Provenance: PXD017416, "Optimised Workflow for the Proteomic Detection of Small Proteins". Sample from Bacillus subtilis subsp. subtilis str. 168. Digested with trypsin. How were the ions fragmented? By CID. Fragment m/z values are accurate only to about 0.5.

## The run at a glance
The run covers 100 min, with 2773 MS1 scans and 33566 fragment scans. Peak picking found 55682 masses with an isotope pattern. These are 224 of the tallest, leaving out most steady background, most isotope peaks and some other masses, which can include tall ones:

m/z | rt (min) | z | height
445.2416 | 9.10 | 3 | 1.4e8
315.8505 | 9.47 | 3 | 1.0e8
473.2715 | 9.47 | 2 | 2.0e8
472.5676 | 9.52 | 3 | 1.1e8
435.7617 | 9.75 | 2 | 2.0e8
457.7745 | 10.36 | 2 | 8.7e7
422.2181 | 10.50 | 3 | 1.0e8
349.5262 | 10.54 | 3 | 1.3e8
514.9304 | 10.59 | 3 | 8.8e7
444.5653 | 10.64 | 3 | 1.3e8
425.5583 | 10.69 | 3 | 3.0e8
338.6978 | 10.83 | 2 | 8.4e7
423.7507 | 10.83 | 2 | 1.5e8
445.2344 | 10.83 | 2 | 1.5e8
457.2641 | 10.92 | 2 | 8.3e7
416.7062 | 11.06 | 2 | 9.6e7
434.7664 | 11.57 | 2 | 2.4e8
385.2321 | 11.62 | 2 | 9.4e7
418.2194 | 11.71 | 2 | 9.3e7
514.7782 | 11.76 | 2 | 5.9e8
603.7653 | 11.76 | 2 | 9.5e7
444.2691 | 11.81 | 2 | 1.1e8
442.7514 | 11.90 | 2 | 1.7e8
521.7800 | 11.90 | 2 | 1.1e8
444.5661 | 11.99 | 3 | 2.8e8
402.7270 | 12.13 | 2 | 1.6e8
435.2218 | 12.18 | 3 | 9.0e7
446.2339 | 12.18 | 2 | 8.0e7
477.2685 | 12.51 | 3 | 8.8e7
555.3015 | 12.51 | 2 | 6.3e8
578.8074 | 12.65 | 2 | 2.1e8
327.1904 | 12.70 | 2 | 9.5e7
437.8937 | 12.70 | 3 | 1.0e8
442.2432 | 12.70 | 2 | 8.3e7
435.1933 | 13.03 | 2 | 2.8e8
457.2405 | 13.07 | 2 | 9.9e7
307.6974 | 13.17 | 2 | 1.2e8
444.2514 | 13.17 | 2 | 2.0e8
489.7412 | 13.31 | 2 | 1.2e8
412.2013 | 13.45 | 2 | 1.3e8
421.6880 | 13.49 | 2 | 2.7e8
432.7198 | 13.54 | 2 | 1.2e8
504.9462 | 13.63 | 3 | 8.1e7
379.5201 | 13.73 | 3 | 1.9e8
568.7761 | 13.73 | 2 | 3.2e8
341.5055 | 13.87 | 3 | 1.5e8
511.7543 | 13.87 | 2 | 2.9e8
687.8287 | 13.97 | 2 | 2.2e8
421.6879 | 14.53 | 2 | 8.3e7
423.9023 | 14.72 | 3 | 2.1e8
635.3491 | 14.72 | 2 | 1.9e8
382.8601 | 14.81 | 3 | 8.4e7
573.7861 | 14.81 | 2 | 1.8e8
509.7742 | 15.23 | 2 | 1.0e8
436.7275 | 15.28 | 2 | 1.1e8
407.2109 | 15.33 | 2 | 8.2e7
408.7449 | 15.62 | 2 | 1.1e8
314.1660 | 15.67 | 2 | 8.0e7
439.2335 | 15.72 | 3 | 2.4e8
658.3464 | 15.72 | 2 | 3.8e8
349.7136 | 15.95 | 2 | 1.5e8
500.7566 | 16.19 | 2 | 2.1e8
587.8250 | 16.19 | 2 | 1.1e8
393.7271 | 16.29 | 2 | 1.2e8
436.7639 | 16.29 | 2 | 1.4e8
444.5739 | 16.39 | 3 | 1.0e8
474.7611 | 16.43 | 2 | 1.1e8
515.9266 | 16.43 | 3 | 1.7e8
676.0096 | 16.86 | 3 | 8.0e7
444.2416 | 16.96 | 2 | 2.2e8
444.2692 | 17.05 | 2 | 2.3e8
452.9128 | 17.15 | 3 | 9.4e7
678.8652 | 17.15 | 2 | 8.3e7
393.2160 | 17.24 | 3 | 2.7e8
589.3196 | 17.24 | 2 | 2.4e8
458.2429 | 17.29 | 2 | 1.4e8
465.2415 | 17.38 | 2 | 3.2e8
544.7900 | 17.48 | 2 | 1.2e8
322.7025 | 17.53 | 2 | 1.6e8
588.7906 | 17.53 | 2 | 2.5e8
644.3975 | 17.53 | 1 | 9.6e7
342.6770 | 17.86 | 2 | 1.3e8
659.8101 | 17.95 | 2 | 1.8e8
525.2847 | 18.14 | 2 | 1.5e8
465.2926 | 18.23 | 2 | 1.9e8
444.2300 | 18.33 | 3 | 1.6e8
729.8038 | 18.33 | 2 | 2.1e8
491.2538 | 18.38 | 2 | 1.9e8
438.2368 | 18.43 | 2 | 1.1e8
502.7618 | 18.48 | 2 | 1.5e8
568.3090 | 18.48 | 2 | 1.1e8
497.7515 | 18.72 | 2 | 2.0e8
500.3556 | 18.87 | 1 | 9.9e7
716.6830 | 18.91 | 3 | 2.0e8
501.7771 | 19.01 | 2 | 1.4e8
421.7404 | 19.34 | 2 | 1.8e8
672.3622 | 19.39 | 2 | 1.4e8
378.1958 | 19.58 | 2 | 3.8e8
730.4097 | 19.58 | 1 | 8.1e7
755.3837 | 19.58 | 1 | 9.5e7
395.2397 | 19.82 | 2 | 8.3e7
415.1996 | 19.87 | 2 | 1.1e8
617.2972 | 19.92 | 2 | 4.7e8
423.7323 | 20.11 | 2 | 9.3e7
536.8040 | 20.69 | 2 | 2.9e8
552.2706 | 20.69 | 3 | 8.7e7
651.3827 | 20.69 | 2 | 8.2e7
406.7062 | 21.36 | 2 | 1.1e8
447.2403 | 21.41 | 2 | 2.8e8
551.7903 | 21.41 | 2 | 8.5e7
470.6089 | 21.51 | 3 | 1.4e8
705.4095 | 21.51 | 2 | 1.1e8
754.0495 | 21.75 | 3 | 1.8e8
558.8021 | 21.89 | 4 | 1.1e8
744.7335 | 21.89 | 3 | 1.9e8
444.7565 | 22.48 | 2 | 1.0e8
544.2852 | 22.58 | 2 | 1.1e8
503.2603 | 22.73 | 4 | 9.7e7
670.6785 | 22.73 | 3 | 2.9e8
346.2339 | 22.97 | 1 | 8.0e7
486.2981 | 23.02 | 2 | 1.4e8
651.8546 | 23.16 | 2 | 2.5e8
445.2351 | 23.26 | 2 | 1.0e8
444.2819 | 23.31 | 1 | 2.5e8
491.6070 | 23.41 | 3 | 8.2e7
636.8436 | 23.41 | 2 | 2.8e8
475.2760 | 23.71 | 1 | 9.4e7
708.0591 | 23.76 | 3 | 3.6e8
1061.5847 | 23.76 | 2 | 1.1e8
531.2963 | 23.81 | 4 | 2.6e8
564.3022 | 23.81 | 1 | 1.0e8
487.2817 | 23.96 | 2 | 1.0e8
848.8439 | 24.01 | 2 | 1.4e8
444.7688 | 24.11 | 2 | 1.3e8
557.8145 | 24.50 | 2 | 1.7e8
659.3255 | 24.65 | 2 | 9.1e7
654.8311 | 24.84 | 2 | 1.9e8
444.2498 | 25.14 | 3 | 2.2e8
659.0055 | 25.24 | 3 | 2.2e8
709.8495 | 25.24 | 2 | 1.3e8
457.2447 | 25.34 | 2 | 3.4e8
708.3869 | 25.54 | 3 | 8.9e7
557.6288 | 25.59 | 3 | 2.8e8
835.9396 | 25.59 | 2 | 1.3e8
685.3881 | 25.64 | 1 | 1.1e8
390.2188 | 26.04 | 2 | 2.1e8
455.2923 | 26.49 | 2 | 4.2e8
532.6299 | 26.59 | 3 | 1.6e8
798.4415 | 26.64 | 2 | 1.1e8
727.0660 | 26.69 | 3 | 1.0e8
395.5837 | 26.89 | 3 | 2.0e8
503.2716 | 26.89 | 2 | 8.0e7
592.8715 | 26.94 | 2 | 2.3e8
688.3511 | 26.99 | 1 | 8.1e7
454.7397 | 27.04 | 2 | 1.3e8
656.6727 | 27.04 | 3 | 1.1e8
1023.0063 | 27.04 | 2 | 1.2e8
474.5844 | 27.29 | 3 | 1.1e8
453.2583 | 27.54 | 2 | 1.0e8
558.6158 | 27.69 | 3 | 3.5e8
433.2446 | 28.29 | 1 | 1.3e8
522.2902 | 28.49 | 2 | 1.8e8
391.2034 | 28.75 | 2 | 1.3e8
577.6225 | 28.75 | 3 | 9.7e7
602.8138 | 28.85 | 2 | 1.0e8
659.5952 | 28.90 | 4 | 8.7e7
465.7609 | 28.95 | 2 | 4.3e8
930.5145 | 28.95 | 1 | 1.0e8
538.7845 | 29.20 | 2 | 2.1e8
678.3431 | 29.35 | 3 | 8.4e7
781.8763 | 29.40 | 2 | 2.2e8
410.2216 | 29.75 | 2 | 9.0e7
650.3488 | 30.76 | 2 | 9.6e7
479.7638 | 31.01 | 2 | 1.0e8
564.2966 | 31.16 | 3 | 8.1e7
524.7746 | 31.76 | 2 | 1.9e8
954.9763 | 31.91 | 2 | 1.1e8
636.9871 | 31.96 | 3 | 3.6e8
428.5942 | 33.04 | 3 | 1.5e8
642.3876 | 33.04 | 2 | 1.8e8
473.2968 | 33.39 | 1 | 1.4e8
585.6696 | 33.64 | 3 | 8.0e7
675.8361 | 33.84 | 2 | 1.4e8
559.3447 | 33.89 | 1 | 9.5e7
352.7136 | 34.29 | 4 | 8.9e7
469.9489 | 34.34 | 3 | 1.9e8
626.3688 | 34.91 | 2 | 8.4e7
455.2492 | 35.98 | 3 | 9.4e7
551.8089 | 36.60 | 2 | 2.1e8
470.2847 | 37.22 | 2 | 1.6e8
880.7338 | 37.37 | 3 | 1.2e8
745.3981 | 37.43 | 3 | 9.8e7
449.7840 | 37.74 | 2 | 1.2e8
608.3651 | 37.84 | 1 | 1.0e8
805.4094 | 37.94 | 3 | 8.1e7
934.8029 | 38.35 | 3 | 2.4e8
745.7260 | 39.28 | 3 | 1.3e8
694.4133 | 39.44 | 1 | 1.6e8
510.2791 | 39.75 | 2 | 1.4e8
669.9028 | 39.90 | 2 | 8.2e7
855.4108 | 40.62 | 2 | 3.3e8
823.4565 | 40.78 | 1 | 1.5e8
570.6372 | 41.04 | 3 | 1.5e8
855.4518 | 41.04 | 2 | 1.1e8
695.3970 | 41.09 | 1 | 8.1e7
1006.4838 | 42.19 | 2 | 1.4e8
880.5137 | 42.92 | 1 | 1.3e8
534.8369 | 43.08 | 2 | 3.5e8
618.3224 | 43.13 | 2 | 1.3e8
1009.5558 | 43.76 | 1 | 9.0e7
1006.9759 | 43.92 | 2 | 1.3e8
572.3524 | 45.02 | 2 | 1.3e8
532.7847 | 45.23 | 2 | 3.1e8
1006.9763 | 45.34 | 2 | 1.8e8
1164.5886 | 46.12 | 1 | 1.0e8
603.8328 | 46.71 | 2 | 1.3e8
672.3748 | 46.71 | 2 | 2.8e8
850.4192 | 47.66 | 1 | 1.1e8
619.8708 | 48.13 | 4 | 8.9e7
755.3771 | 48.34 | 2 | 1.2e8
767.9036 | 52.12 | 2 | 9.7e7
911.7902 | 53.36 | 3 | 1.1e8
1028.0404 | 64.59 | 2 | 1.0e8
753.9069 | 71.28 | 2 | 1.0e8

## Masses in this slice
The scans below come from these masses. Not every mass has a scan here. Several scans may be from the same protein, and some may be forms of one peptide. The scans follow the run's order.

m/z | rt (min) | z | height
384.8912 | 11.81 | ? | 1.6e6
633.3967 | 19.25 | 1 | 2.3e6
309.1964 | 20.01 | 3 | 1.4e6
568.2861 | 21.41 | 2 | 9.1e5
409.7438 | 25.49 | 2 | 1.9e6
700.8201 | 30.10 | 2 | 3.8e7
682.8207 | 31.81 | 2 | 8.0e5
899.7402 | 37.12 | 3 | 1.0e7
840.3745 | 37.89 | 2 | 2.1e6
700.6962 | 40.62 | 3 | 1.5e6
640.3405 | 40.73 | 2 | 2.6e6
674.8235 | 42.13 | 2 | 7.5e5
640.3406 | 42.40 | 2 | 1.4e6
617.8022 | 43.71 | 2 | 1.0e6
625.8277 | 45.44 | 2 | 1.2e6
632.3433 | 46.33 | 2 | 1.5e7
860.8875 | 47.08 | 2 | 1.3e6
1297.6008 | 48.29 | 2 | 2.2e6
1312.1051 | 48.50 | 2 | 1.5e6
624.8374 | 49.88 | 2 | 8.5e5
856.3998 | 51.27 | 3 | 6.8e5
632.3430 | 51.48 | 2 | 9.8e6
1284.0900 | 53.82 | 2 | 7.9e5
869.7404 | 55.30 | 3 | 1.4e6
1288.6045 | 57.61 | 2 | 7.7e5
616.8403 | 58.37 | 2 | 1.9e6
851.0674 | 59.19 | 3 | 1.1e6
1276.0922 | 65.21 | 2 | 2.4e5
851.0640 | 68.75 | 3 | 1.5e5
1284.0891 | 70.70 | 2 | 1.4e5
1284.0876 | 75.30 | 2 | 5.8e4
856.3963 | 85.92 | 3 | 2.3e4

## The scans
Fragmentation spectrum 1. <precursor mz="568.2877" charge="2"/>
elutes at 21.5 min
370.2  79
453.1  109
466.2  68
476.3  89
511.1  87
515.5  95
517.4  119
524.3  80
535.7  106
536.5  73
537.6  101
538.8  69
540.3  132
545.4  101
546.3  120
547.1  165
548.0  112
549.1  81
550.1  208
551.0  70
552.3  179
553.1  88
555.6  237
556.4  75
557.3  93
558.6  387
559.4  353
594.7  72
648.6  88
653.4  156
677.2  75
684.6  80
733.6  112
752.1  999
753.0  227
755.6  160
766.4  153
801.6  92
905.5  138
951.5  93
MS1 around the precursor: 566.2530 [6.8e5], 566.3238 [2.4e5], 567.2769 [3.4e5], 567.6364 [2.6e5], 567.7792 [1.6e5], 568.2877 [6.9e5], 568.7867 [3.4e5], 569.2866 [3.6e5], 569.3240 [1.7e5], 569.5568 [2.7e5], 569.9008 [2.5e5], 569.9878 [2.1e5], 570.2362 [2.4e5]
Peak labels: 370.2 -> b(4), 466.2 -> b(5)-NH3, 476.3 -> y(8)^2+, 524.3 -> y(4), 653.4 -> y(5), 766.4 -> y(6), 951.5 -> y(8)
Possible identities:
#1 ALNALEETM[Oxidation]K | 70%

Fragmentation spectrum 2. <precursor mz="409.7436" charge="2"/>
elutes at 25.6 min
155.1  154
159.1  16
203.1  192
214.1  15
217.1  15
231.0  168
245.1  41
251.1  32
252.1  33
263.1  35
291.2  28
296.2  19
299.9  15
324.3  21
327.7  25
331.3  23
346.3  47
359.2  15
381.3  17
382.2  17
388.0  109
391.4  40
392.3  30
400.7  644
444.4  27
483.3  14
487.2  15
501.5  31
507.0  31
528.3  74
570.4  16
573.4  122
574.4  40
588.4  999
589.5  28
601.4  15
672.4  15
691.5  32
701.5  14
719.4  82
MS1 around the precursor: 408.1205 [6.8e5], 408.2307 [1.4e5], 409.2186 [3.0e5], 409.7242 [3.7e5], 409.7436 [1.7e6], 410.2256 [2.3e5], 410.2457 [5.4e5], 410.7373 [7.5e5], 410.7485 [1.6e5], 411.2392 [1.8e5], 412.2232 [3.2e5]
Peak labels: 203.1 -> a(2), 231.0 -> b(2), 251.1 -> y(5)^2+, 331.3 -> y(3), 388.0 -> y(4), 400.7 -> prec-H2O^2+, 501.5 -> y(5), 573.4 -> a(6), 588.4 -> y(6), 589.5 -> y(6) M+1, 719.4 -> y(7)
Possible identities:
#1 VMSLGIAK | 99%

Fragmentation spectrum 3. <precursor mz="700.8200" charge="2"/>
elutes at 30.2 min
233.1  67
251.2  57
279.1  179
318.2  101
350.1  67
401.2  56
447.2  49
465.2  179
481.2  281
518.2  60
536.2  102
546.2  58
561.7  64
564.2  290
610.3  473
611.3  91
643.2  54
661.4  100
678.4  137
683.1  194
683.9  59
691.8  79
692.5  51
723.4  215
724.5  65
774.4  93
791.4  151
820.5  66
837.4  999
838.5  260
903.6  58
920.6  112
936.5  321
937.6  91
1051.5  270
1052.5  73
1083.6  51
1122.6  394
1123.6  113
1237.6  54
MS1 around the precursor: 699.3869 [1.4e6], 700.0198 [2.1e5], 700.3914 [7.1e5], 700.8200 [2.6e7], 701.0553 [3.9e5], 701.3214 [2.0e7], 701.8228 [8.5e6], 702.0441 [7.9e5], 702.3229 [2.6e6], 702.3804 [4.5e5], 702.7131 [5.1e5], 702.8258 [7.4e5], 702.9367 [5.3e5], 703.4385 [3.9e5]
Peak labels: 251.2 -> a(2), 279.1 -> b(2), 318.2 -> y(3), 350.1 -> b(3), 447.2 -> b(4)-H2O, 465.2 -> b(4), 481.2 -> y(4), 536.2 -> a(5), 546.2 -> b(5)-H2O, 561.7 -> y(10)^2+, 564.2 -> b(5), 610.3 -> y(5), 611.3 -> y(5) M+1, 661.4 -> b(6)-NH3, 678.4 -> b(6), 691.8 -> prec-H2O^2+, 723.4 -> y(6), 724.5 -> y(6) M+1, 774.4 -> b(7)-NH3, 791.4 -> b(7), 820.5 -> y(7)-NH3, 837.4 -> y(7), 838.5 -> y(7) M+1, 920.6 -> b(8), 936.5 -> y(8), 937.6 -> y(8) M+1, 1051.5 -> y(9), 1052.5 -> y(9) M+1, 1083.6 -> b(9), 1122.6 -> y(10), 1123.6 -> y(10) M+1
Possible identities:
#1 YDADVNLEYNGK | 99%

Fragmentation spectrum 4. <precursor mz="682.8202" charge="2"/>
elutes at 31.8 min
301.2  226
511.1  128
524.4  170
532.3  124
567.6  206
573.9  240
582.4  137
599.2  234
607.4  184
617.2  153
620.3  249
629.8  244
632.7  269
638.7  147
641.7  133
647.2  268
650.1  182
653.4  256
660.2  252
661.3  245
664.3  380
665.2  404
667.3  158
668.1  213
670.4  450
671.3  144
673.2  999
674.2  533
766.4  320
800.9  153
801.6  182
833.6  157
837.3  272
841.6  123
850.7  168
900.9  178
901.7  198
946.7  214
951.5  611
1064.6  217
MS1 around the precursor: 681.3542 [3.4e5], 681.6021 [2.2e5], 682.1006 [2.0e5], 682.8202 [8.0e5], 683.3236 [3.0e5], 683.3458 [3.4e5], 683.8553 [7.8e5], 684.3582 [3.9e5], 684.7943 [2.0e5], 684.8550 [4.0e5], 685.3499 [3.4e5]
Peak labels: 301.2 -> b(3), 511.1 -> b(5)-NH3, 524.4 -> y(4), 582.4 -> b(6)-NH3, 599.2 -> b(6), 653.4 -> y(5), 766.4 -> y(6), 837.3 -> y(7), 841.6 -> b(8), 951.5 -> y(8), 1064.6 -> y(9)
Possible identities:
#1 NDALNALEETM[Oxidation]K | 99%

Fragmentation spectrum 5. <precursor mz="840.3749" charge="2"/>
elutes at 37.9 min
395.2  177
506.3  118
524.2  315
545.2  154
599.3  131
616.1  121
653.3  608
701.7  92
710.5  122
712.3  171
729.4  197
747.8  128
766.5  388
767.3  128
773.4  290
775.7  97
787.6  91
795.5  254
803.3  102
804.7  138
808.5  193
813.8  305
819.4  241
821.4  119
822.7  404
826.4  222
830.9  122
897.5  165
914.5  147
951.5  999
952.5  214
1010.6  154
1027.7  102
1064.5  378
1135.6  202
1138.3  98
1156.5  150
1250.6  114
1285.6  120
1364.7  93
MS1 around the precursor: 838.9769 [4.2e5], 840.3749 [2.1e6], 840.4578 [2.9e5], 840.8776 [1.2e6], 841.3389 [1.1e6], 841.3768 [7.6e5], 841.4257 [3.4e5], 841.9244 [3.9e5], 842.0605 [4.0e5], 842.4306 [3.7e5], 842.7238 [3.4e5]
Compared with scan 4, this peptide measures about 315.11 Da heavier. The peaks in common include that scan's y(4), y(5), y(6), y(8) and y(9). Moved by the same mass: that scan's b(6) to 914.5 (b(9) here), b(8) to 1156.5 (b(11) here).
Peak labels: 395.2 -> y(3), 506.3 -> y(4)-H2O, 524.2 -> y(4), 545.2 -> b(5), 599.3 -> b(6)-NH3, 653.3 -> y(5), 712.3 -> b(7)-NH3, 729.4 -> b(7), 766.5 -> y(6), 767.3 -> y(6) M+1, 819.4 -> y(7)-H2O, 826.4 -> b(8)-NH3, 897.5 -> b(9)-NH3, 914.5 -> b(9), 951.5 -> y(8), 952.5 -> y(8) M+1, 1010.6 -> b(10)-NH3, 1064.5 -> y(9), 1135.6 -> y(10), 1156.5 -> b(11), 1250.6 -> y(11), 1285.6 -> b(12), 1364.7 -> y(12)
Possible identities:
#1 ADENDALNALEETM[Oxidation]K | 99%

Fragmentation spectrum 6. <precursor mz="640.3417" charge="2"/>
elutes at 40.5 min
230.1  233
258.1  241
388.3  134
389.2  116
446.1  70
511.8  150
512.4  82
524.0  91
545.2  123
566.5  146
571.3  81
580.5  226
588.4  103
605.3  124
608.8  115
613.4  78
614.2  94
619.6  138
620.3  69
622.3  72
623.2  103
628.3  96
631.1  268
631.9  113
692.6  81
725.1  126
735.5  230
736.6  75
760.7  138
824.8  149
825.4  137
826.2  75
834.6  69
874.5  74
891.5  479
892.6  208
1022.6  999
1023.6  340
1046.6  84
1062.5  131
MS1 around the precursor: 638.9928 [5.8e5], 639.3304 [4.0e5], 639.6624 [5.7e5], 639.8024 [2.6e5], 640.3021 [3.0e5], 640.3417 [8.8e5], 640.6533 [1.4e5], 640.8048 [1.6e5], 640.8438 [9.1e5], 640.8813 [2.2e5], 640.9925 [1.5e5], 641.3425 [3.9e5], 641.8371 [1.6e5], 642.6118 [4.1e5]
Peak labels: 230.1 -> a(2), 258.1 -> b(2), 388.3 -> y(4), 389.2 -> b(3), 511.8 -> y(10)^2+, 545.2 -> b(5), 588.4 -> y(6), 735.5 -> y(7), 736.6 -> y(7) M+1, 834.6 -> y(8), 891.5 -> y(9), 892.6 -> y(9) M+1, 1022.6 -> y(10), 1023.6 -> y(10) M+1, 1062.5 -> b(10)
Possible identities:
#1 [Carbamidomethyl]-SIMGVM[Oxidation]SLGIAK | 65%

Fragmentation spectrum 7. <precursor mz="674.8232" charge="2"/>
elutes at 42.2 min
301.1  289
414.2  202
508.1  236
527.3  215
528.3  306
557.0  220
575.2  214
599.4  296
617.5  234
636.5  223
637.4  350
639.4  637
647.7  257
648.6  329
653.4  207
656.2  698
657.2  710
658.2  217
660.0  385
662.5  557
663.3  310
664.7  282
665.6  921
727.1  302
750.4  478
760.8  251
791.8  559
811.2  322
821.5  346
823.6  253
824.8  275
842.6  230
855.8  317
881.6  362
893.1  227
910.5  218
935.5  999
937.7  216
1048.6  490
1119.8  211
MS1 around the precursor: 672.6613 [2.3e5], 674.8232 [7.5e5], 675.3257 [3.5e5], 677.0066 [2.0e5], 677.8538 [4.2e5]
Against scan 4, the neutral mass is about 15.99 Da lighter. The peaks in common include that scan's b(3) and b(6). Moved by the same mass: that scan's y(5) to 637.4, y(6) to 750.4, y(7) to 821.5, y(8) to 935.5, y(9) to 1048.6.
Peak labels: 301.1 -> b(3), 414.2 -> b(4), 528.3 -> b(5), 599.4 -> b(6), 637.4 -> y(5), 665.6 -> prec-H2O^2+, 750.4 -> y(6), 821.5 -> y(7), 935.5 -> y(8), 1048.6 -> y(9), 1119.8 -> y(10)
Possible identities:
#1 NDALNALEETMK | 99%

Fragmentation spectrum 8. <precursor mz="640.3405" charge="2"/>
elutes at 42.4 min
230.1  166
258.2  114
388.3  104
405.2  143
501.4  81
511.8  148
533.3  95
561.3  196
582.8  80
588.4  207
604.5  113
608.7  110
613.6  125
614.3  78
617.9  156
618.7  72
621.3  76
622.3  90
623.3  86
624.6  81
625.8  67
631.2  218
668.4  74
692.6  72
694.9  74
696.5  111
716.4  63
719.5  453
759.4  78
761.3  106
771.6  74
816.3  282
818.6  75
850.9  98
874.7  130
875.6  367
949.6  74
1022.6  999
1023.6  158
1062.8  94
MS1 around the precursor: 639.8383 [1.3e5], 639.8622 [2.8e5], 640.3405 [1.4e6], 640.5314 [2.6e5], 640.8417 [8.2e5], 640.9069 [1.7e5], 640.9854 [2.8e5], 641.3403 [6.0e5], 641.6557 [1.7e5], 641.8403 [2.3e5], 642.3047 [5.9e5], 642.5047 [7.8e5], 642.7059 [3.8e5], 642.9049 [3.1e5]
Relative to scan 2, this peptide measures about 461.19 Da heavier. The peaks in common include scan 2's y(4), y(5), y(6) and y(7).
Peak labels: 230.1 -> a(2), 258.2 -> b(2), 388.3 -> y(4), 405.2 -> b(3), 501.4 -> y(5), 511.8 -> y(10)^2+, 533.3 -> a(5), 561.3 -> b(5), 588.4 -> y(6), 719.5 -> y(7), 761.3 -> b(7)-H2O, 818.6 -> y(8), 875.6 -> y(9), 949.6 -> b(9), 1022.6 -> y(10), 1023.6 -> y(10) M+1
Possible identities:
#1 [Carbamidomethyl]-SIM[Oxidation]GVMSLGIAK | 60%

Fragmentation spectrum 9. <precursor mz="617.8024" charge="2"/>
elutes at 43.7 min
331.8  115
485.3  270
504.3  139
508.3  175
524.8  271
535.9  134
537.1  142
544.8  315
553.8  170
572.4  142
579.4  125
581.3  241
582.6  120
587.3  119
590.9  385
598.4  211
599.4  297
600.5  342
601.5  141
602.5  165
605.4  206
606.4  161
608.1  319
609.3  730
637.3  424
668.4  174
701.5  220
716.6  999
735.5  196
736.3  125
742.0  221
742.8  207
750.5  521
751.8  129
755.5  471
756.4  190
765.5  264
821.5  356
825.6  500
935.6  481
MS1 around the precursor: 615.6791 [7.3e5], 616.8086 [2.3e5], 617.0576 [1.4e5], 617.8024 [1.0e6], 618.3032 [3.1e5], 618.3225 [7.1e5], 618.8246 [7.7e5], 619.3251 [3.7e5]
Against scan 7, the neutral mass is about 114.04 Da lighter. Shared peaks include scan 7's y(5), y(6), y(7) and y(8). Moved by the same mass: scan 7's b(6) to 485.3 (b(5) here).
Peak labels: 485.3 -> b(5), 508.3 -> y(4), 524.8 -> y(9)^2+, 581.3 -> b(6)-NH3, 598.4 -> b(6), 637.3 -> y(5), 750.5 -> y(6), 821.5 -> y(7), 935.6 -> y(8)
Possible identities:
#1 DALNALEETMK | 99%

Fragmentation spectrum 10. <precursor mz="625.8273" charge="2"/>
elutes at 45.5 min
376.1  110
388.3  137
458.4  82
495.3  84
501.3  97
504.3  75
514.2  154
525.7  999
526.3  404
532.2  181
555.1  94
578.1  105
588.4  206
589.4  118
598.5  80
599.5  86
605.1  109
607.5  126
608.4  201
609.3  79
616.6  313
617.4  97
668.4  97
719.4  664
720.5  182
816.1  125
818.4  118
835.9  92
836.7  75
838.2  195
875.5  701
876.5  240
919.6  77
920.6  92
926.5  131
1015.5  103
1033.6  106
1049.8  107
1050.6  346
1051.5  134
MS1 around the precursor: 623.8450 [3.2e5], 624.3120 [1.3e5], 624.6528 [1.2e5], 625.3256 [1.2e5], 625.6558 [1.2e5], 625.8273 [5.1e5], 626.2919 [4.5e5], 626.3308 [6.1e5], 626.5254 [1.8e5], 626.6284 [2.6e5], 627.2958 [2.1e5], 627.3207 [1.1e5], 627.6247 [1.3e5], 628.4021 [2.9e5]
Relative to scan 2, the neutral mass is about 432.17 Da heavier. Shared peaks include scan 2's y(4), y(5), y(6) and y(7).
Peak labels: 376.1 -> b(3), 388.3 -> y(4), 501.3 -> y(5), 504.3 -> a(5), 514.2 -> b(5)-H2O, 532.2 -> b(5), 588.4 -> y(6), 616.6 -> prec-H2O^2+, 719.4 -> y(7), 720.5 -> y(7) M+1, 818.4 -> y(8), 875.5 -> y(9), 876.5 -> y(9) M+1, 1015.5 -> b(10)-H2O, 1033.6 -> b(10)
Possible identities:
#1 [Formyl]-SIM[Oxidation]GVMSLGIAK | 70%
#2 S[Formyl]IM[Oxidation]GVMSLGIAK | 10%

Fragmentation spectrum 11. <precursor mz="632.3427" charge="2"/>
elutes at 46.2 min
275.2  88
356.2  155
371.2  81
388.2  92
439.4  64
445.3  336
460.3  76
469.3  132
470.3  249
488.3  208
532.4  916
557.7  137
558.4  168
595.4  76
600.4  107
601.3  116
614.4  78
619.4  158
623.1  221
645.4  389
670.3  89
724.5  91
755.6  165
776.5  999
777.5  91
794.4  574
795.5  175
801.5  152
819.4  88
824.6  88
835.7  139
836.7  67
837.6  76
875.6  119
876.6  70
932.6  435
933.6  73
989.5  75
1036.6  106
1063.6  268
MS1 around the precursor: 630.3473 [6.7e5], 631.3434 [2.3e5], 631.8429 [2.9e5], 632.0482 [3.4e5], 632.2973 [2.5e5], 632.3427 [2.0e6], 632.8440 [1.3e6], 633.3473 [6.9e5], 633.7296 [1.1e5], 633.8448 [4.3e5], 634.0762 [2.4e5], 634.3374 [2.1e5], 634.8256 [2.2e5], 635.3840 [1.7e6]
Peak labels: none
Possible identities: unassigned

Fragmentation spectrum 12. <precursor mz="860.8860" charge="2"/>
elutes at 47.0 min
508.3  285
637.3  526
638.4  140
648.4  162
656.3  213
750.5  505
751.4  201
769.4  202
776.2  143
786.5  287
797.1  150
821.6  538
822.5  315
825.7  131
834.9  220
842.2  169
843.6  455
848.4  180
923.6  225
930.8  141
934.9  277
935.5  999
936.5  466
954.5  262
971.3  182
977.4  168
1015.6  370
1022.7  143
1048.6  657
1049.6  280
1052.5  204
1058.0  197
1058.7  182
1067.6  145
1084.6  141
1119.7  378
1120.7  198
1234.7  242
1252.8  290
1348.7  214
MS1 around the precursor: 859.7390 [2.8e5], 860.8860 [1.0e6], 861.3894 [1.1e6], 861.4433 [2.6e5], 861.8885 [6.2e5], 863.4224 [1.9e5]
Compared with scan 7, the neutral mass is about 372.13 Da heavier. Recurring here: scan 7's y(5), y(6), y(7), y(8), y(9) and y(10). Moved by the same mass: scan 7's b(4) to 786.5 (b(8) here), b(6) to 971.3 (b(10) here).
Peak labels: 508.3 -> y(4), 637.3 -> y(5), 638.4 -> y(5) M+1, 656.3 -> b(7)-NH3, 750.5 -> y(6), 751.4 -> y(6) M+1, 769.4 -> b(8)-NH3, 786.5 -> b(8), 797.1 -> y(14)^2+, 821.6 -> y(7), 822.5 -> y(7) M+1, 935.5 -> y(8), 936.5 -> y(8) M+1, 954.5 -> b(10)-NH3, 971.3 -> b(10), 1048.6 -> y(9), 1049.6 -> y(9) M+1, 1067.6 -> b(11)-NH3, 1084.6 -> b(11), 1119.7 -> y(10), 1120.7 -> y(10) M+1, 1234.7 -> y(11), 1348.7 -> y(12)
Possible identities:
#1 GADENDALNALEETMK | 99%

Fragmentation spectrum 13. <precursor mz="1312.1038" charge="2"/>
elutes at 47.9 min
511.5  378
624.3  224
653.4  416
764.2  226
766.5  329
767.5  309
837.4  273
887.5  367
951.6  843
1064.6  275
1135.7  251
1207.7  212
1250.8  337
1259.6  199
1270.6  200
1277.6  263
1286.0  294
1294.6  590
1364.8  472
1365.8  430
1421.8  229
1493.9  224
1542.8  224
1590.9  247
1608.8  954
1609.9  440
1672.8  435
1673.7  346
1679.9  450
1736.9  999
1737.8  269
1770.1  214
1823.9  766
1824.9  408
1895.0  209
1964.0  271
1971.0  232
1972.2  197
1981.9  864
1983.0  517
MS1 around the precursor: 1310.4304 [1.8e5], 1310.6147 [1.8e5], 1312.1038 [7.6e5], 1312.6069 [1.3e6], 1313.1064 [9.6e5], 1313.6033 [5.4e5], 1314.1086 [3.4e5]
Peak labels: 624.3 -> b(6)-H2O, 653.4 -> y(5), 766.5 -> y(6), 837.4 -> y(7), 887.5 -> b(9), 951.6 -> y(8), 1064.6 -> y(9), 1135.7 -> y(10), 1250.8 -> y(11), 1259.6 -> b(13), 1364.8 -> y(12), 1365.8 -> y(12) M+1, 1493.9 -> y(13), 1542.8 -> b(16)-NH3, 1590.9 -> y(14)-H2O, 1608.8 -> y(14), 1609.9 -> y(14) M+1, 1672.8 -> b(17), 1673.7 -> b(17) M+1, 1679.9 -> y(15), 1736.9 -> y(16), 1737.8 -> y(16) M+1, 1823.9 -> y(17), 1824.9 -> y(17) M+1, 1895.0 -> y(18), 1964.0 -> y(19)-H2O, 1971.0 -> b(20), 1981.9 -> y(19), 1983.0 -> y(19) M+1
Possible identities:
#1 GAE[Carbamidomethyl]ITISASGADENDALNALEETM[Oxidation]K | 40%
#2 [Carbamidomethyl]-GAEITISASGADENDALNALEETM[Oxidation]K | 20%

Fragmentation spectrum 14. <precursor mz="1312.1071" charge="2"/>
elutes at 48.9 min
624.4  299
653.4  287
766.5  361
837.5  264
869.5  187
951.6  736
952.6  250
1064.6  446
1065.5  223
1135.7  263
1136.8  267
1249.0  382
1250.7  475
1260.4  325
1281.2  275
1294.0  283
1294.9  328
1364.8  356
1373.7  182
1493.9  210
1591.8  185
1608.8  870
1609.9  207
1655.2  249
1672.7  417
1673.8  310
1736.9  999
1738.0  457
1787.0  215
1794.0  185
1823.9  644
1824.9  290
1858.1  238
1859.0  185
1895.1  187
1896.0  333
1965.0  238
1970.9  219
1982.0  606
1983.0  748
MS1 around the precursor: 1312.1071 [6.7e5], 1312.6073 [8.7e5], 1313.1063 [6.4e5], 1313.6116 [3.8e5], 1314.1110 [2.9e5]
Peak labels: 624.4 -> b(6)-H2O, 653.4 -> y(5), 766.5 -> y(6), 837.5 -> y(7), 951.6 -> y(8), 952.6 -> y(8) M+1, 1064.6 -> y(9), 1065.5 -> y(9) M+1, 1135.7 -> y(10), 1250.7 -> y(11), 1364.8 -> y(12), 1373.7 -> b(14), 1493.9 -> y(13), 1591.8 -> y(14)-NH3, 1608.8 -> y(14), 1609.9 -> y(14) M+1, 1736.9 -> y(16), 1738.0 -> y(16) M+1, 1787.0 -> b(18), 1823.9 -> y(17), 1824.9 -> y(17) M+1, 1858.1 -> b(19), 1859.0 -> b(19) M+1, 1895.1 -> y(18), 1965.0 -> y(19)-NH3, 1970.9 -> b(20), 1982.0 -> y(19), 1983.0 -> y(19) M+1
Possible identities:
#1 GAE[Carbamidomethyl]ITISASGADENDALNALEETM[Oxidation]K | 50%
#2 [Carbamidomethyl]-GAEITISASGADENDALNALEETM[Oxidation]K | 5%

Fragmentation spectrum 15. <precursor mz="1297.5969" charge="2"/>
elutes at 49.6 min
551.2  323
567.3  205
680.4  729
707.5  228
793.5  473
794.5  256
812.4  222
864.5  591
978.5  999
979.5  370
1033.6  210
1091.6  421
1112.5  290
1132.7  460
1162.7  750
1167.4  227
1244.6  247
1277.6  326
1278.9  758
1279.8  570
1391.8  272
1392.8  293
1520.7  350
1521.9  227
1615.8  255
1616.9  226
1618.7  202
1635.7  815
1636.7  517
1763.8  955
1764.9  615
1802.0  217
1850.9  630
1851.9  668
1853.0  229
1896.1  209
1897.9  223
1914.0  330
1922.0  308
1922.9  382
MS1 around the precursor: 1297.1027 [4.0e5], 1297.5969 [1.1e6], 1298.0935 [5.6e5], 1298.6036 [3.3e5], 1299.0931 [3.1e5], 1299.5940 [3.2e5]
Peak labels: 567.3 -> b(6)-H2O, 812.4 -> b(9)-H2O, 1112.5 -> y(21)^2+, 1278.9 -> y(11), 1279.8 -> y(11) M+1, 1392.8 -> y(12), 1615.8 -> b(17), 1616.9 -> b(17) M+1, 1618.7 -> y(14)-H2O, 1764.9 -> y(16), 1851.9 -> y(17), 1853.0 -> y(17) M+1, 1896.1 -> b(20)-H2O, 1914.0 -> b(20)
Possible identities:
#1 GAEITISASGADENDALNALEET[Formyl]M[Oxidation]K | 40%

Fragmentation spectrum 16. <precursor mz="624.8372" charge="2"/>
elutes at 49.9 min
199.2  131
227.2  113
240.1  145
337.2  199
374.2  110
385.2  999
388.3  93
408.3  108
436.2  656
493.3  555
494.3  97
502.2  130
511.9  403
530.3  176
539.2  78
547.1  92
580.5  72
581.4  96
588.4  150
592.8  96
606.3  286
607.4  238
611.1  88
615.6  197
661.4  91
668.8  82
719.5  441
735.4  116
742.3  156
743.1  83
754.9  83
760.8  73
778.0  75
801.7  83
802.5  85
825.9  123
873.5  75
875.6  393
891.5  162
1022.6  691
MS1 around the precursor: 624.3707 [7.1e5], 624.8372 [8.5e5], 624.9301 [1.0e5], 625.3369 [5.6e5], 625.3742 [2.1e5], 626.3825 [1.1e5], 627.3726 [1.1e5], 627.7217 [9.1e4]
Peak labels: none
Possible identities: unidentified

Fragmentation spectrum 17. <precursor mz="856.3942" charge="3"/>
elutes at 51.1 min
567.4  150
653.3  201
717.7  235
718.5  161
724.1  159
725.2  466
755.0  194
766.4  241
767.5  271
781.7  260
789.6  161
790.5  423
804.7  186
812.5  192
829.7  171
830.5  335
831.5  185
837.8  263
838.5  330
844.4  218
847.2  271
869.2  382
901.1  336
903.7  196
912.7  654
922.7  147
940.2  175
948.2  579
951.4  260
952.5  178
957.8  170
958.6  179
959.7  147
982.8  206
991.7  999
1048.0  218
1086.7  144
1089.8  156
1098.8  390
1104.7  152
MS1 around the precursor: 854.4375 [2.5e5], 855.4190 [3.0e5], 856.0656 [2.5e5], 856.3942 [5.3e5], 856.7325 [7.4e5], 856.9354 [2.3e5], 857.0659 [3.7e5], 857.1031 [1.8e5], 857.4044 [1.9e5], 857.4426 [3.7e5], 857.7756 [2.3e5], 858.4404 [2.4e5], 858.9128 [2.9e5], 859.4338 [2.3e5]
Peak labels: 567.4 -> b(6)-H2O, 653.3 -> y(5), 766.4 -> y(6), 812.5 -> b(9)-H2O, 830.5 -> b(9), 831.5 -> b(9) M+1, 869.2 -> y(16)^2+, 912.7 -> y(17)^2+, 948.2 -> y(18)^2+, 951.4 -> y(8), 952.5 -> y(8) M+1, 958.6 -> b(11), 991.7 -> y(19)^2+, 1098.8 -> y(21)^2+
Possible identities:
#1 GAEITISASGADEN[Deamidated]DALNALEETM[Oxidation]K | 40%
#2 GAEITISASGADENDALN[Deamidated]ALEETM[Oxidation]K | 35%

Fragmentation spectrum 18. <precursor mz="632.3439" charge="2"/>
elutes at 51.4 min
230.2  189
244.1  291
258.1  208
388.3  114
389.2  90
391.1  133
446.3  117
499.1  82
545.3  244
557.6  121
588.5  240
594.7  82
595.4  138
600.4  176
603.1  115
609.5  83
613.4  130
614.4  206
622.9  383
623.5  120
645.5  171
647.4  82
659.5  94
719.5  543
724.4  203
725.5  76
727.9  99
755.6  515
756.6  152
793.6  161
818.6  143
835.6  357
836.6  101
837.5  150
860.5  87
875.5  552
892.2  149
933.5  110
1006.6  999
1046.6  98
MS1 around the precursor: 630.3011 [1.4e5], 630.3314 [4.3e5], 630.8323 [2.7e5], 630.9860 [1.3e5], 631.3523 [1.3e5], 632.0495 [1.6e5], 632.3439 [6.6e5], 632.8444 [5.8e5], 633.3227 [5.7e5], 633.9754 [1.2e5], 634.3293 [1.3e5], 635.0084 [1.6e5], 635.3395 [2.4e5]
Relative to scan 2, this peptide measures about 445.20 Da heavier. Shared peaks include that scan's y(4), y(6) and y(7).
Peak labels: 230.2 -> a(2), 258.1 -> b(2), 388.3 -> y(4), 446.3 -> b(4), 545.3 -> b(5), 588.5 -> y(6), 622.9 -> prec-H2O^2+, 719.5 -> y(7), 818.6 -> y(8), 875.5 -> y(9), 933.5 -> b(9), 1006.6 -> y(10), 1046.6 -> b(10)
Possible identities:
#1 [Carbamidomethyl]-SIMGVMSLGIAK | 50%

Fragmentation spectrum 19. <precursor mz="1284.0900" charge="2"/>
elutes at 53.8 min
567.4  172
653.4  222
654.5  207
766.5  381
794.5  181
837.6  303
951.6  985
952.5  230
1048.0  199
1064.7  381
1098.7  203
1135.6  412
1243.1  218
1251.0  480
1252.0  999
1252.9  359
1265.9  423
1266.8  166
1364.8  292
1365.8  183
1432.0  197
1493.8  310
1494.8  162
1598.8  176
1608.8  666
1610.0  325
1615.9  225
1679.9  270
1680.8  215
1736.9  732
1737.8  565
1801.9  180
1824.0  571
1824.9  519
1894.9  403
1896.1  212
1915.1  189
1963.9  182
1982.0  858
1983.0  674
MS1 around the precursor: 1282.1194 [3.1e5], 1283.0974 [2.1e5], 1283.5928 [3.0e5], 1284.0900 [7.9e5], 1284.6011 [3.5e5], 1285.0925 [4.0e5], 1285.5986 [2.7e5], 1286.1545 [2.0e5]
Peak labels: 567.4 -> b(6)-H2O, 653.4 -> y(5), 766.5 -> y(6), 837.6 -> y(7), 951.6 -> y(8), 952.5 -> y(8) M+1, 1048.0 -> y(20)^2+, 1064.7 -> y(9), 1098.7 -> y(21)^2+, 1135.6 -> y(10), 1364.8 -> y(12), 1365.8 -> y(12) M+1, 1493.8 -> y(13), 1494.8 -> y(13) M+1, 1598.8 -> b(17)-NH3, 1608.8 -> y(14), 1610.0 -> y(14) M+1, 1615.9 -> b(17), 1679.9 -> y(15), 1680.8 -> y(15) M+1, 1736.9 -> y(16), 1737.8 -> y(16) M+1, 1824.0 -> y(17), 1824.9 -> y(17) M+1, 1894.9 -> y(18), 1896.1 -> y(18) M+1, 1982.0 -> y(19), 1983.0 -> y(19) M+1
Possible identities:
#1 GAEITISASGADENDALNALEETM[Oxidation]K via the M+1 peak | 85%

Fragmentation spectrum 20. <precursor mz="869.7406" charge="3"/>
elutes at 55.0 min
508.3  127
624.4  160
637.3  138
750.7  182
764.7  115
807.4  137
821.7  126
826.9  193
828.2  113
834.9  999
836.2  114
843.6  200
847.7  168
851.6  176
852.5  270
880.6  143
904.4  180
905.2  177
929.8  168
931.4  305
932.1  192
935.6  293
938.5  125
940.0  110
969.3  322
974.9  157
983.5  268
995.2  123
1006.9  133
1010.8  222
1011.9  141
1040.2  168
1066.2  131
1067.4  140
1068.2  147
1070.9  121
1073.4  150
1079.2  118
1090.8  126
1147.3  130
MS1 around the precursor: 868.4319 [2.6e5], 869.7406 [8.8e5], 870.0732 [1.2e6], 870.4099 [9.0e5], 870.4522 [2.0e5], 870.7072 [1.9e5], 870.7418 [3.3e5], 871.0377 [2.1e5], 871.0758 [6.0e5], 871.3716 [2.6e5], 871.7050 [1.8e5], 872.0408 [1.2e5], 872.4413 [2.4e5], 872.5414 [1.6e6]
Peak labels: 508.3 -> y(4), 624.4 -> b(6)-H2O, 637.3 -> y(5), 750.7 -> y(6), 821.7 -> y(7), 828.2 -> b(17)-H2O^2+, 929.8 -> b(19)^2+, 935.6 -> y(8), 940.0 -> y(18)^2+, 983.5 -> y(19)^2+, 1040.2 -> y(20)^2+, 1090.8 -> y(21)^2+, 1147.3 -> y(22)^2+
Possible identities:
#1 GAE[Carbamidomethyl]ITISASGADENDALNALEETMK | 20%
#2 [Carbamidomethyl]-GAEITISASGADENDALNALEETMK | 15%

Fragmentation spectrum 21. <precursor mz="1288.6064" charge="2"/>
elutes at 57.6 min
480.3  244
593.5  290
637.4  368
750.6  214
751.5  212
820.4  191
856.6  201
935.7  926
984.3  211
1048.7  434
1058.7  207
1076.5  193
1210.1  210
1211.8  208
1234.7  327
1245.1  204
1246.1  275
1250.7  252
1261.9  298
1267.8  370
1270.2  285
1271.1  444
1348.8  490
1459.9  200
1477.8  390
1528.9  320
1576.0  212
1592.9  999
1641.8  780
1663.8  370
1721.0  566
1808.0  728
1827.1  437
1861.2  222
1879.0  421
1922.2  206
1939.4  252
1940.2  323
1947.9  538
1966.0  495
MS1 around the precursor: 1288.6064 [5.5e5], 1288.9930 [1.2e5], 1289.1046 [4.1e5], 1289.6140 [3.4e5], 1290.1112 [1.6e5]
Peak labels: 480.3 -> b(5)-H2O, 593.5 -> b(6)-H2O, 637.4 -> y(5), 750.6 -> y(6), 856.6 -> b(9), 935.7 -> y(8), 1048.7 -> y(9), 1211.8 -> y(23)^2+, 1234.7 -> y(11), 1348.8 -> y(12), 1459.9 -> y(13)-H2O, 1477.8 -> y(13), 1528.9 -> b(16), 1592.9 -> y(14), 1641.8 -> b(17), 1663.8 -> y(15), 1721.0 -> y(16), 1808.0 -> y(17), 1827.1 -> b(19), 1879.0 -> y(18), 1922.2 -> b(20)-H2O, 1966.0 -> y(19)
Possible identities:
#1 [Delta:H(2)C(2)]-GAEITISASGADENDALNALEETMK | 40%

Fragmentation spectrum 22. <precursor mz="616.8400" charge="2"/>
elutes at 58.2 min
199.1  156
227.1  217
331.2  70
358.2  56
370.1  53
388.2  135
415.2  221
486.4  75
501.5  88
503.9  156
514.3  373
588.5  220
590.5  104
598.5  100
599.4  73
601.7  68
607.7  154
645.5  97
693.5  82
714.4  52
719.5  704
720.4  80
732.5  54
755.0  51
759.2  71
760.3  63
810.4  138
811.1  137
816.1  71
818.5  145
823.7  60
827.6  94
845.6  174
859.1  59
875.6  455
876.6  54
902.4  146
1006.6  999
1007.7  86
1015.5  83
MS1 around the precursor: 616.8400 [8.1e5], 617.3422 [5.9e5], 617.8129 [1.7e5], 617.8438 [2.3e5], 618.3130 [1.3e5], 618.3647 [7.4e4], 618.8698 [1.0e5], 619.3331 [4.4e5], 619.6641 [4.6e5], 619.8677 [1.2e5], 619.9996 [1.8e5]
Relative to scan 2, this peptide measures about 414.19 Da heavier. The peaks in common include scan 2's y(3), y(4), y(5), y(6) and y(7). Shifted by that mass: scan 2's b(2) to 645.5 (b(6) here).
Peak labels: 199.1 -> a(2), 227.1 -> b(2), 331.2 -> y(3), 358.2 -> b(3), 388.2 -> y(4), 415.2 -> b(4), 486.4 -> a(5), 501.5 -> y(5), 503.9 -> y(10)^2+, 514.3 -> b(5), 588.5 -> y(6), 607.7 -> prec-H2O^2+, 645.5 -> b(6), 714.4 -> b(7)-H2O, 719.5 -> y(7), 720.4 -> y(7) M+1, 732.5 -> b(7), 818.5 -> y(8), 827.6 -> b(8)-H2O, 845.6 -> b(8), 875.6 -> y(9), 876.6 -> y(9) M+1, 902.4 -> b(9), 1006.6 -> y(10), 1007.7 -> y(10) M+1, 1015.5 -> b(10)
Possible identities:
#1 [Delta:H(2)C(2)]-SIMGVMSLGIAK | 85%

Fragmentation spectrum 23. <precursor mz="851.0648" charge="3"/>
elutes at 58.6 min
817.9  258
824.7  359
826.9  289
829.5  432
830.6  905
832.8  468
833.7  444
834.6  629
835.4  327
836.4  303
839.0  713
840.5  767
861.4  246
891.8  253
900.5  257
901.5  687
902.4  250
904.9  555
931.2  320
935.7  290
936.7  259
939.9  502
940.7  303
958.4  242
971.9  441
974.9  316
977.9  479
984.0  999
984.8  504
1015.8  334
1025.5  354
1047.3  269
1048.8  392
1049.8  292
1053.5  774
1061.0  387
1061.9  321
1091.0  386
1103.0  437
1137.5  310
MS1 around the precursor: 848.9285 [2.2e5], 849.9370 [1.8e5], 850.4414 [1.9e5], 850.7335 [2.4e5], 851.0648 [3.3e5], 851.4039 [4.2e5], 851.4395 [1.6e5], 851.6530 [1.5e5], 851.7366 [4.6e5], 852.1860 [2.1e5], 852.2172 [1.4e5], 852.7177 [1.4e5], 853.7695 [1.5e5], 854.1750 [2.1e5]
Peak labels: 832.8 -> y(15)^2+, 861.4 -> y(16)^2+, 901.5 -> b(19)^2+, 904.9 -> y(17)^2+, 935.7 -> y(8), 958.4 -> b(11) or b(20)^2+, 984.0 -> y(19)^2+, 1091.0 -> y(21)^2+, 1137.5 -> b(23)^2+
Possible identities:
#1 GAEITISASGADEN[Deamidated]DALNALEETMK | 45%
#2 GAEITISASGADENDALN[Deamidated]ALEETMK | 40%

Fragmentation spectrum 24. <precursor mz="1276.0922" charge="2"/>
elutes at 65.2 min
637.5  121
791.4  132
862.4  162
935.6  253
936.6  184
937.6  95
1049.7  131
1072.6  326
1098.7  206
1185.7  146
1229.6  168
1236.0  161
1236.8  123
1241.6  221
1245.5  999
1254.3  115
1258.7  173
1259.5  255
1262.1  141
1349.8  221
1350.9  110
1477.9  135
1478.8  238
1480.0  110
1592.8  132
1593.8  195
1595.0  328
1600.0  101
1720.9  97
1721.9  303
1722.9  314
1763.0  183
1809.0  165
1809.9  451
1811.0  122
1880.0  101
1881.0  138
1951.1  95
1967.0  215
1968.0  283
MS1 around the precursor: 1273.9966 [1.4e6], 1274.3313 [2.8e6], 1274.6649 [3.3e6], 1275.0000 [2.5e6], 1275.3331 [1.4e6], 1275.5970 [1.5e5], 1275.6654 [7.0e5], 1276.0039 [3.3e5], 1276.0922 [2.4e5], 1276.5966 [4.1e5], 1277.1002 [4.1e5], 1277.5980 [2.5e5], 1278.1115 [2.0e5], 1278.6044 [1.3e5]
Peak labels: 637.5 -> y(5), 936.6 -> y(8), 937.6 -> y(8) M+1, 1049.7 -> y(9), 1349.8 -> y(12), 1350.9 -> y(12) M+1, 1478.8 -> y(13), 1480.0 -> y(13) M+1, 1593.8 -> y(14), 1721.9 -> y(16), 1722.9 -> y(16) M+1, 1809.0 -> y(17), 1880.0 -> y(18), 1881.0 -> y(18) M+1, 1967.0 -> y(19), 1968.0 -> y(19) M+1
Possible identities:
#1 GAEITISASGADENDALN[Deamidated]ALEETMK | 60%
#2 GAEITISASGADEN[Deamidated]DALNALEETMK | 15%

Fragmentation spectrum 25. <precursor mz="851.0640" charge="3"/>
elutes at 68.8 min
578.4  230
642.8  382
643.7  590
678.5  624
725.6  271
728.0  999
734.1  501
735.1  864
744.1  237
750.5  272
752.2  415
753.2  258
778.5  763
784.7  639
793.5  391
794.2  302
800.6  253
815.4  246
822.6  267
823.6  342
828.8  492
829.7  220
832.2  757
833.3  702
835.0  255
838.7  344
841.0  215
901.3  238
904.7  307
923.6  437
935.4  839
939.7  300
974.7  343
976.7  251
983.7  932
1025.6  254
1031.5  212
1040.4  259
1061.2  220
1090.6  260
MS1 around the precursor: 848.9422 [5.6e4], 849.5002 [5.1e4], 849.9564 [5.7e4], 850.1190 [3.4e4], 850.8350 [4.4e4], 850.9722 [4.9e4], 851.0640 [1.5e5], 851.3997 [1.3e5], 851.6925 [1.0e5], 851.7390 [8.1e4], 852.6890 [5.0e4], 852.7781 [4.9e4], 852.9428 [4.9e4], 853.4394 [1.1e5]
Peak labels: 750.5 -> y(6), 752.2 -> b(16)^2+, 901.3 -> b(19)^2+, 935.4 -> y(8), 1031.5 -> y(9)-NH3 or y(20)-H2O^2+, 1040.4 -> y(20)^2+
Possible identities:
#1 GAEITISASGADEN[Deamidated]DALNALEETMK | 55%
#2 GAEITISASGADENDALNALEETMK via the M+1 peak | 10%

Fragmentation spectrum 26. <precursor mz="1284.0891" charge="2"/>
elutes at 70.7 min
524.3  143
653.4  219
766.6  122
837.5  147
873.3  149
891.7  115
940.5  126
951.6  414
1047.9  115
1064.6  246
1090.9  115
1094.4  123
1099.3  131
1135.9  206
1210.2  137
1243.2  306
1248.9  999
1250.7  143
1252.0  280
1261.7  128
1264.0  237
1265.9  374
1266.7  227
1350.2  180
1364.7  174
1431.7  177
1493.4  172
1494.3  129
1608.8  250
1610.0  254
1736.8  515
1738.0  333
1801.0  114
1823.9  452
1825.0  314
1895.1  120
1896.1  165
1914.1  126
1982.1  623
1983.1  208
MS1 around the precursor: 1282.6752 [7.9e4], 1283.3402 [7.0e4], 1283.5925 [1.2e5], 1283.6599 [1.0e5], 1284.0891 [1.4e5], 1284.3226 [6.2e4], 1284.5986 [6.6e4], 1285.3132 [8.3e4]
Peak labels: 524.3 -> y(4), 653.4 -> y(5), 766.6 -> y(6), 837.5 -> y(7), 940.5 -> b(11)-H2O, 951.6 -> y(8), 1064.6 -> y(9), 1250.7 -> y(11), 1364.7 -> y(12), 1431.7 -> b(15), 1608.8 -> y(14), 1610.0 -> y(14) M+1, 1736.8 -> y(16), 1738.0 -> y(16) M+1, 1801.0 -> b(19), 1823.9 -> y(17), 1825.0 -> y(17) M+1, 1896.1 -> b(20)-H2O, 1914.1 -> b(20), 1982.1 -> y(19), 1983.1 -> y(19) M+1
Possible identities:
#1 GAEITISASGADENDALNALEETM[Oxidation]K via the M+1 peak | 90%

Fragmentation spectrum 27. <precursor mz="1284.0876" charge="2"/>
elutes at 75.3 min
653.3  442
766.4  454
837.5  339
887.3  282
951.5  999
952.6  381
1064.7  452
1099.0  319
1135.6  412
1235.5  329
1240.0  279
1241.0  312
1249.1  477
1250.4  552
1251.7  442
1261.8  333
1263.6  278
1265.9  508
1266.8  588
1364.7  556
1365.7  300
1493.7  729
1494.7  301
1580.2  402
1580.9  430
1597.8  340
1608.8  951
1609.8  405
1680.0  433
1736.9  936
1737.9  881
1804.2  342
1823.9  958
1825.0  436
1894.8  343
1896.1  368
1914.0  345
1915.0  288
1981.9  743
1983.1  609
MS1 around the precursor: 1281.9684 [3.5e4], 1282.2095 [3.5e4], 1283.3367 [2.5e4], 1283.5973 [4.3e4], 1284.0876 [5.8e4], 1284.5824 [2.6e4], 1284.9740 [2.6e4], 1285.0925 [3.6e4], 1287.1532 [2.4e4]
Peak labels: 653.3 -> y(5), 766.4 -> y(6), 837.5 -> y(7), 887.3 -> b(10), 951.5 -> y(8), 952.6 -> y(8) M+1, 1064.7 -> y(9), 1135.6 -> y(10), 1250.4 -> y(11), 1364.7 -> y(12), 1365.7 -> y(12) M+1, 1493.7 -> y(13), 1494.7 -> y(13) M+1, 1597.8 -> b(17)-H2O, 1608.8 -> y(14), 1609.8 -> y(14) M+1, 1680.0 -> y(15), 1736.9 -> y(16), 1737.9 -> y(16) M+1, 1823.9 -> y(17), 1825.0 -> y(17) M+1, 1894.8 -> y(18), 1914.0 -> b(20), 1915.0 -> b(20) M+1, 1981.9 -> y(19), 1983.1 -> y(19) M+1
Possible identities:
#1 GAEITISASGADENDALNALEETM[Oxidation]K via the M+1 peak | 65%
#2 GAEITISASGADEN[Deamidated]DALNALEETM[Oxidation]K | 15%

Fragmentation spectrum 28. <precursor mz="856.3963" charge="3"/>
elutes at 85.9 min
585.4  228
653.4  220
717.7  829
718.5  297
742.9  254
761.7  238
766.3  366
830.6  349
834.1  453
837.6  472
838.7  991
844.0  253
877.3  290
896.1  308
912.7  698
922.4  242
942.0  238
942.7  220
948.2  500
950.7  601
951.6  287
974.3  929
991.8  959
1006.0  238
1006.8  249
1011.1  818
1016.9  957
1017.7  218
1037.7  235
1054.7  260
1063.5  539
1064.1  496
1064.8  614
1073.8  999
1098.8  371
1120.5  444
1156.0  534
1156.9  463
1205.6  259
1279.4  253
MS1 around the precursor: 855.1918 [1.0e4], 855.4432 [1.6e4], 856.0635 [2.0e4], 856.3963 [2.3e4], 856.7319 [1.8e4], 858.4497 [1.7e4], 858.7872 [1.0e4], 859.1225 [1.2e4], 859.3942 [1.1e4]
Against scan 5, the neutral mass is about 887.43 Da heavier. Shared peaks include scan 5's y(5), y(6) and y(9).
Peak labels: 585.4 -> b(6), 653.4 -> y(5), 766.3 -> y(6), 830.6 -> b(9), 837.6 -> y(7), 991.8 -> y(19)^2+, 1064.8 -> y(9), 1073.8 -> b(12), 1156.0 -> y(22)^2+
Possible identities:
#1 GAEITISASGADEN[Deamidated]DALNALEETM[Oxidation]K | 75%
#2 GAEITISASGADENDALNALEETM[Oxidation]K via the M+1 peak | 10%

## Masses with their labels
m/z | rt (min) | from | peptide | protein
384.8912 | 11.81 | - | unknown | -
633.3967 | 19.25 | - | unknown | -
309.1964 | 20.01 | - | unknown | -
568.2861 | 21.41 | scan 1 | ALNALEETM[Oxidation]K (uncertain) | ptsH, if the peptide is right
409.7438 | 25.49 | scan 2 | VMSLGIAK | ptsH
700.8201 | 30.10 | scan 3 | YDADVNLEYNGK | ptsH
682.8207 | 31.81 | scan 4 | NDALNALEETM[Oxidation]K | ptsH
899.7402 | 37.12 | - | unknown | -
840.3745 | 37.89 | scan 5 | ADENDALNALEETM[Oxidation]K | ptsH
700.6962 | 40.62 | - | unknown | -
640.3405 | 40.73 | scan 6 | [Carbamidomethyl]-SIMGVM[Oxidation]SLGIAK (uncertain) | ptsH, if the peptide is right
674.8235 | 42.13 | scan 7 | NDALNALEETMK | ptsH
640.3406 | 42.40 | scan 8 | [Carbamidomethyl]-SIM[Oxidation]GVMSLGIAK (uncertain) | ptsH, if the peptide is right
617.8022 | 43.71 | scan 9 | DALNALEETMK | ptsH
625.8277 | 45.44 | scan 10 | [Formyl]-SIM[Oxidation]GVMSLGIAK (site uncertain) | ptsH
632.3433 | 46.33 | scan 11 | unknown | -
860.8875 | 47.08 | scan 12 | GADENDALNALEETMK | ptsH
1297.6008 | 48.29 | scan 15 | GAEITISASGADENDALNALEET[Formyl]M[Oxidation]K (only a guess) | ptsH, if the peptide is right
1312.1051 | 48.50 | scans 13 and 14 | GAE[Carbamidomethyl]ITISASGADENDALNALEETM[Oxidation]K (only a guess) | ptsH, if the peptide is right
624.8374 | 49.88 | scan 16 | unknown | -
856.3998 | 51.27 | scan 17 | GAEITISASGADEN[Deamidated]DALNALEETM[Oxidation]K (only a guess) | ptsH, if the peptide is right
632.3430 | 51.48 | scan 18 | [Carbamidomethyl]-SIMGVMSLGIAK (uncertain) | ptsH, if the peptide is right
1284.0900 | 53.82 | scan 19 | GAEITISASGADENDALNALEETM[Oxidation]K via the M+1 peak | ptsH
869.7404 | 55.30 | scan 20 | GAE[Carbamidomethyl]ITISASGADENDALNALEETMK (only a guess) | ptsH, if the peptide is right
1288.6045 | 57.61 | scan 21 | [Delta:H(2)C(2)]-GAEITISASGADENDALNALEETMK (only a guess) | ptsH, if the peptide is right
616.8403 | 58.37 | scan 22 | [Delta:H(2)C(2)]-SIMGVMSLGIAK | ptsH
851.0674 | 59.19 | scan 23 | GAEITISASGADEN[Deamidated]DALNALEETMK (site uncertain) | ptsH
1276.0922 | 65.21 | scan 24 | GAEITISASGADENDALN[Deamidated]ALEETMK (uncertain) | ptsH, if the peptide is right
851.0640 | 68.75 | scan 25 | GAEITISASGADEN[Deamidated]DALNALEETMK (uncertain) | ptsH, if the peptide is right
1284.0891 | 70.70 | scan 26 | GAEITISASGADENDALNALEETM[Oxidation]K via the M+1 peak | ptsH
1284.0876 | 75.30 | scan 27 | GAEITISASGADENDALNALEETM[Oxidation]K via the M+1 peak (uncertain) | ptsH, if the peptide is right
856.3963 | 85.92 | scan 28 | GAEITISASGADEN[Deamidated]DALNALEETM[Oxidation]K (uncertain) | ptsH

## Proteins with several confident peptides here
- Scans 2, 3, 4, 5, 7, 9, 10, 12, 19, 22, 23, 26 and 28: 8 peptides of Phosphocarrier protein HPr (ptsH, P08877). These scans cover residues 29-40 and 46-82 of its 88 residues. Scans 1, 6, 8, 13, 14, 15, 17, 18, 20, 21, 24, 25 and 27 may belong here too.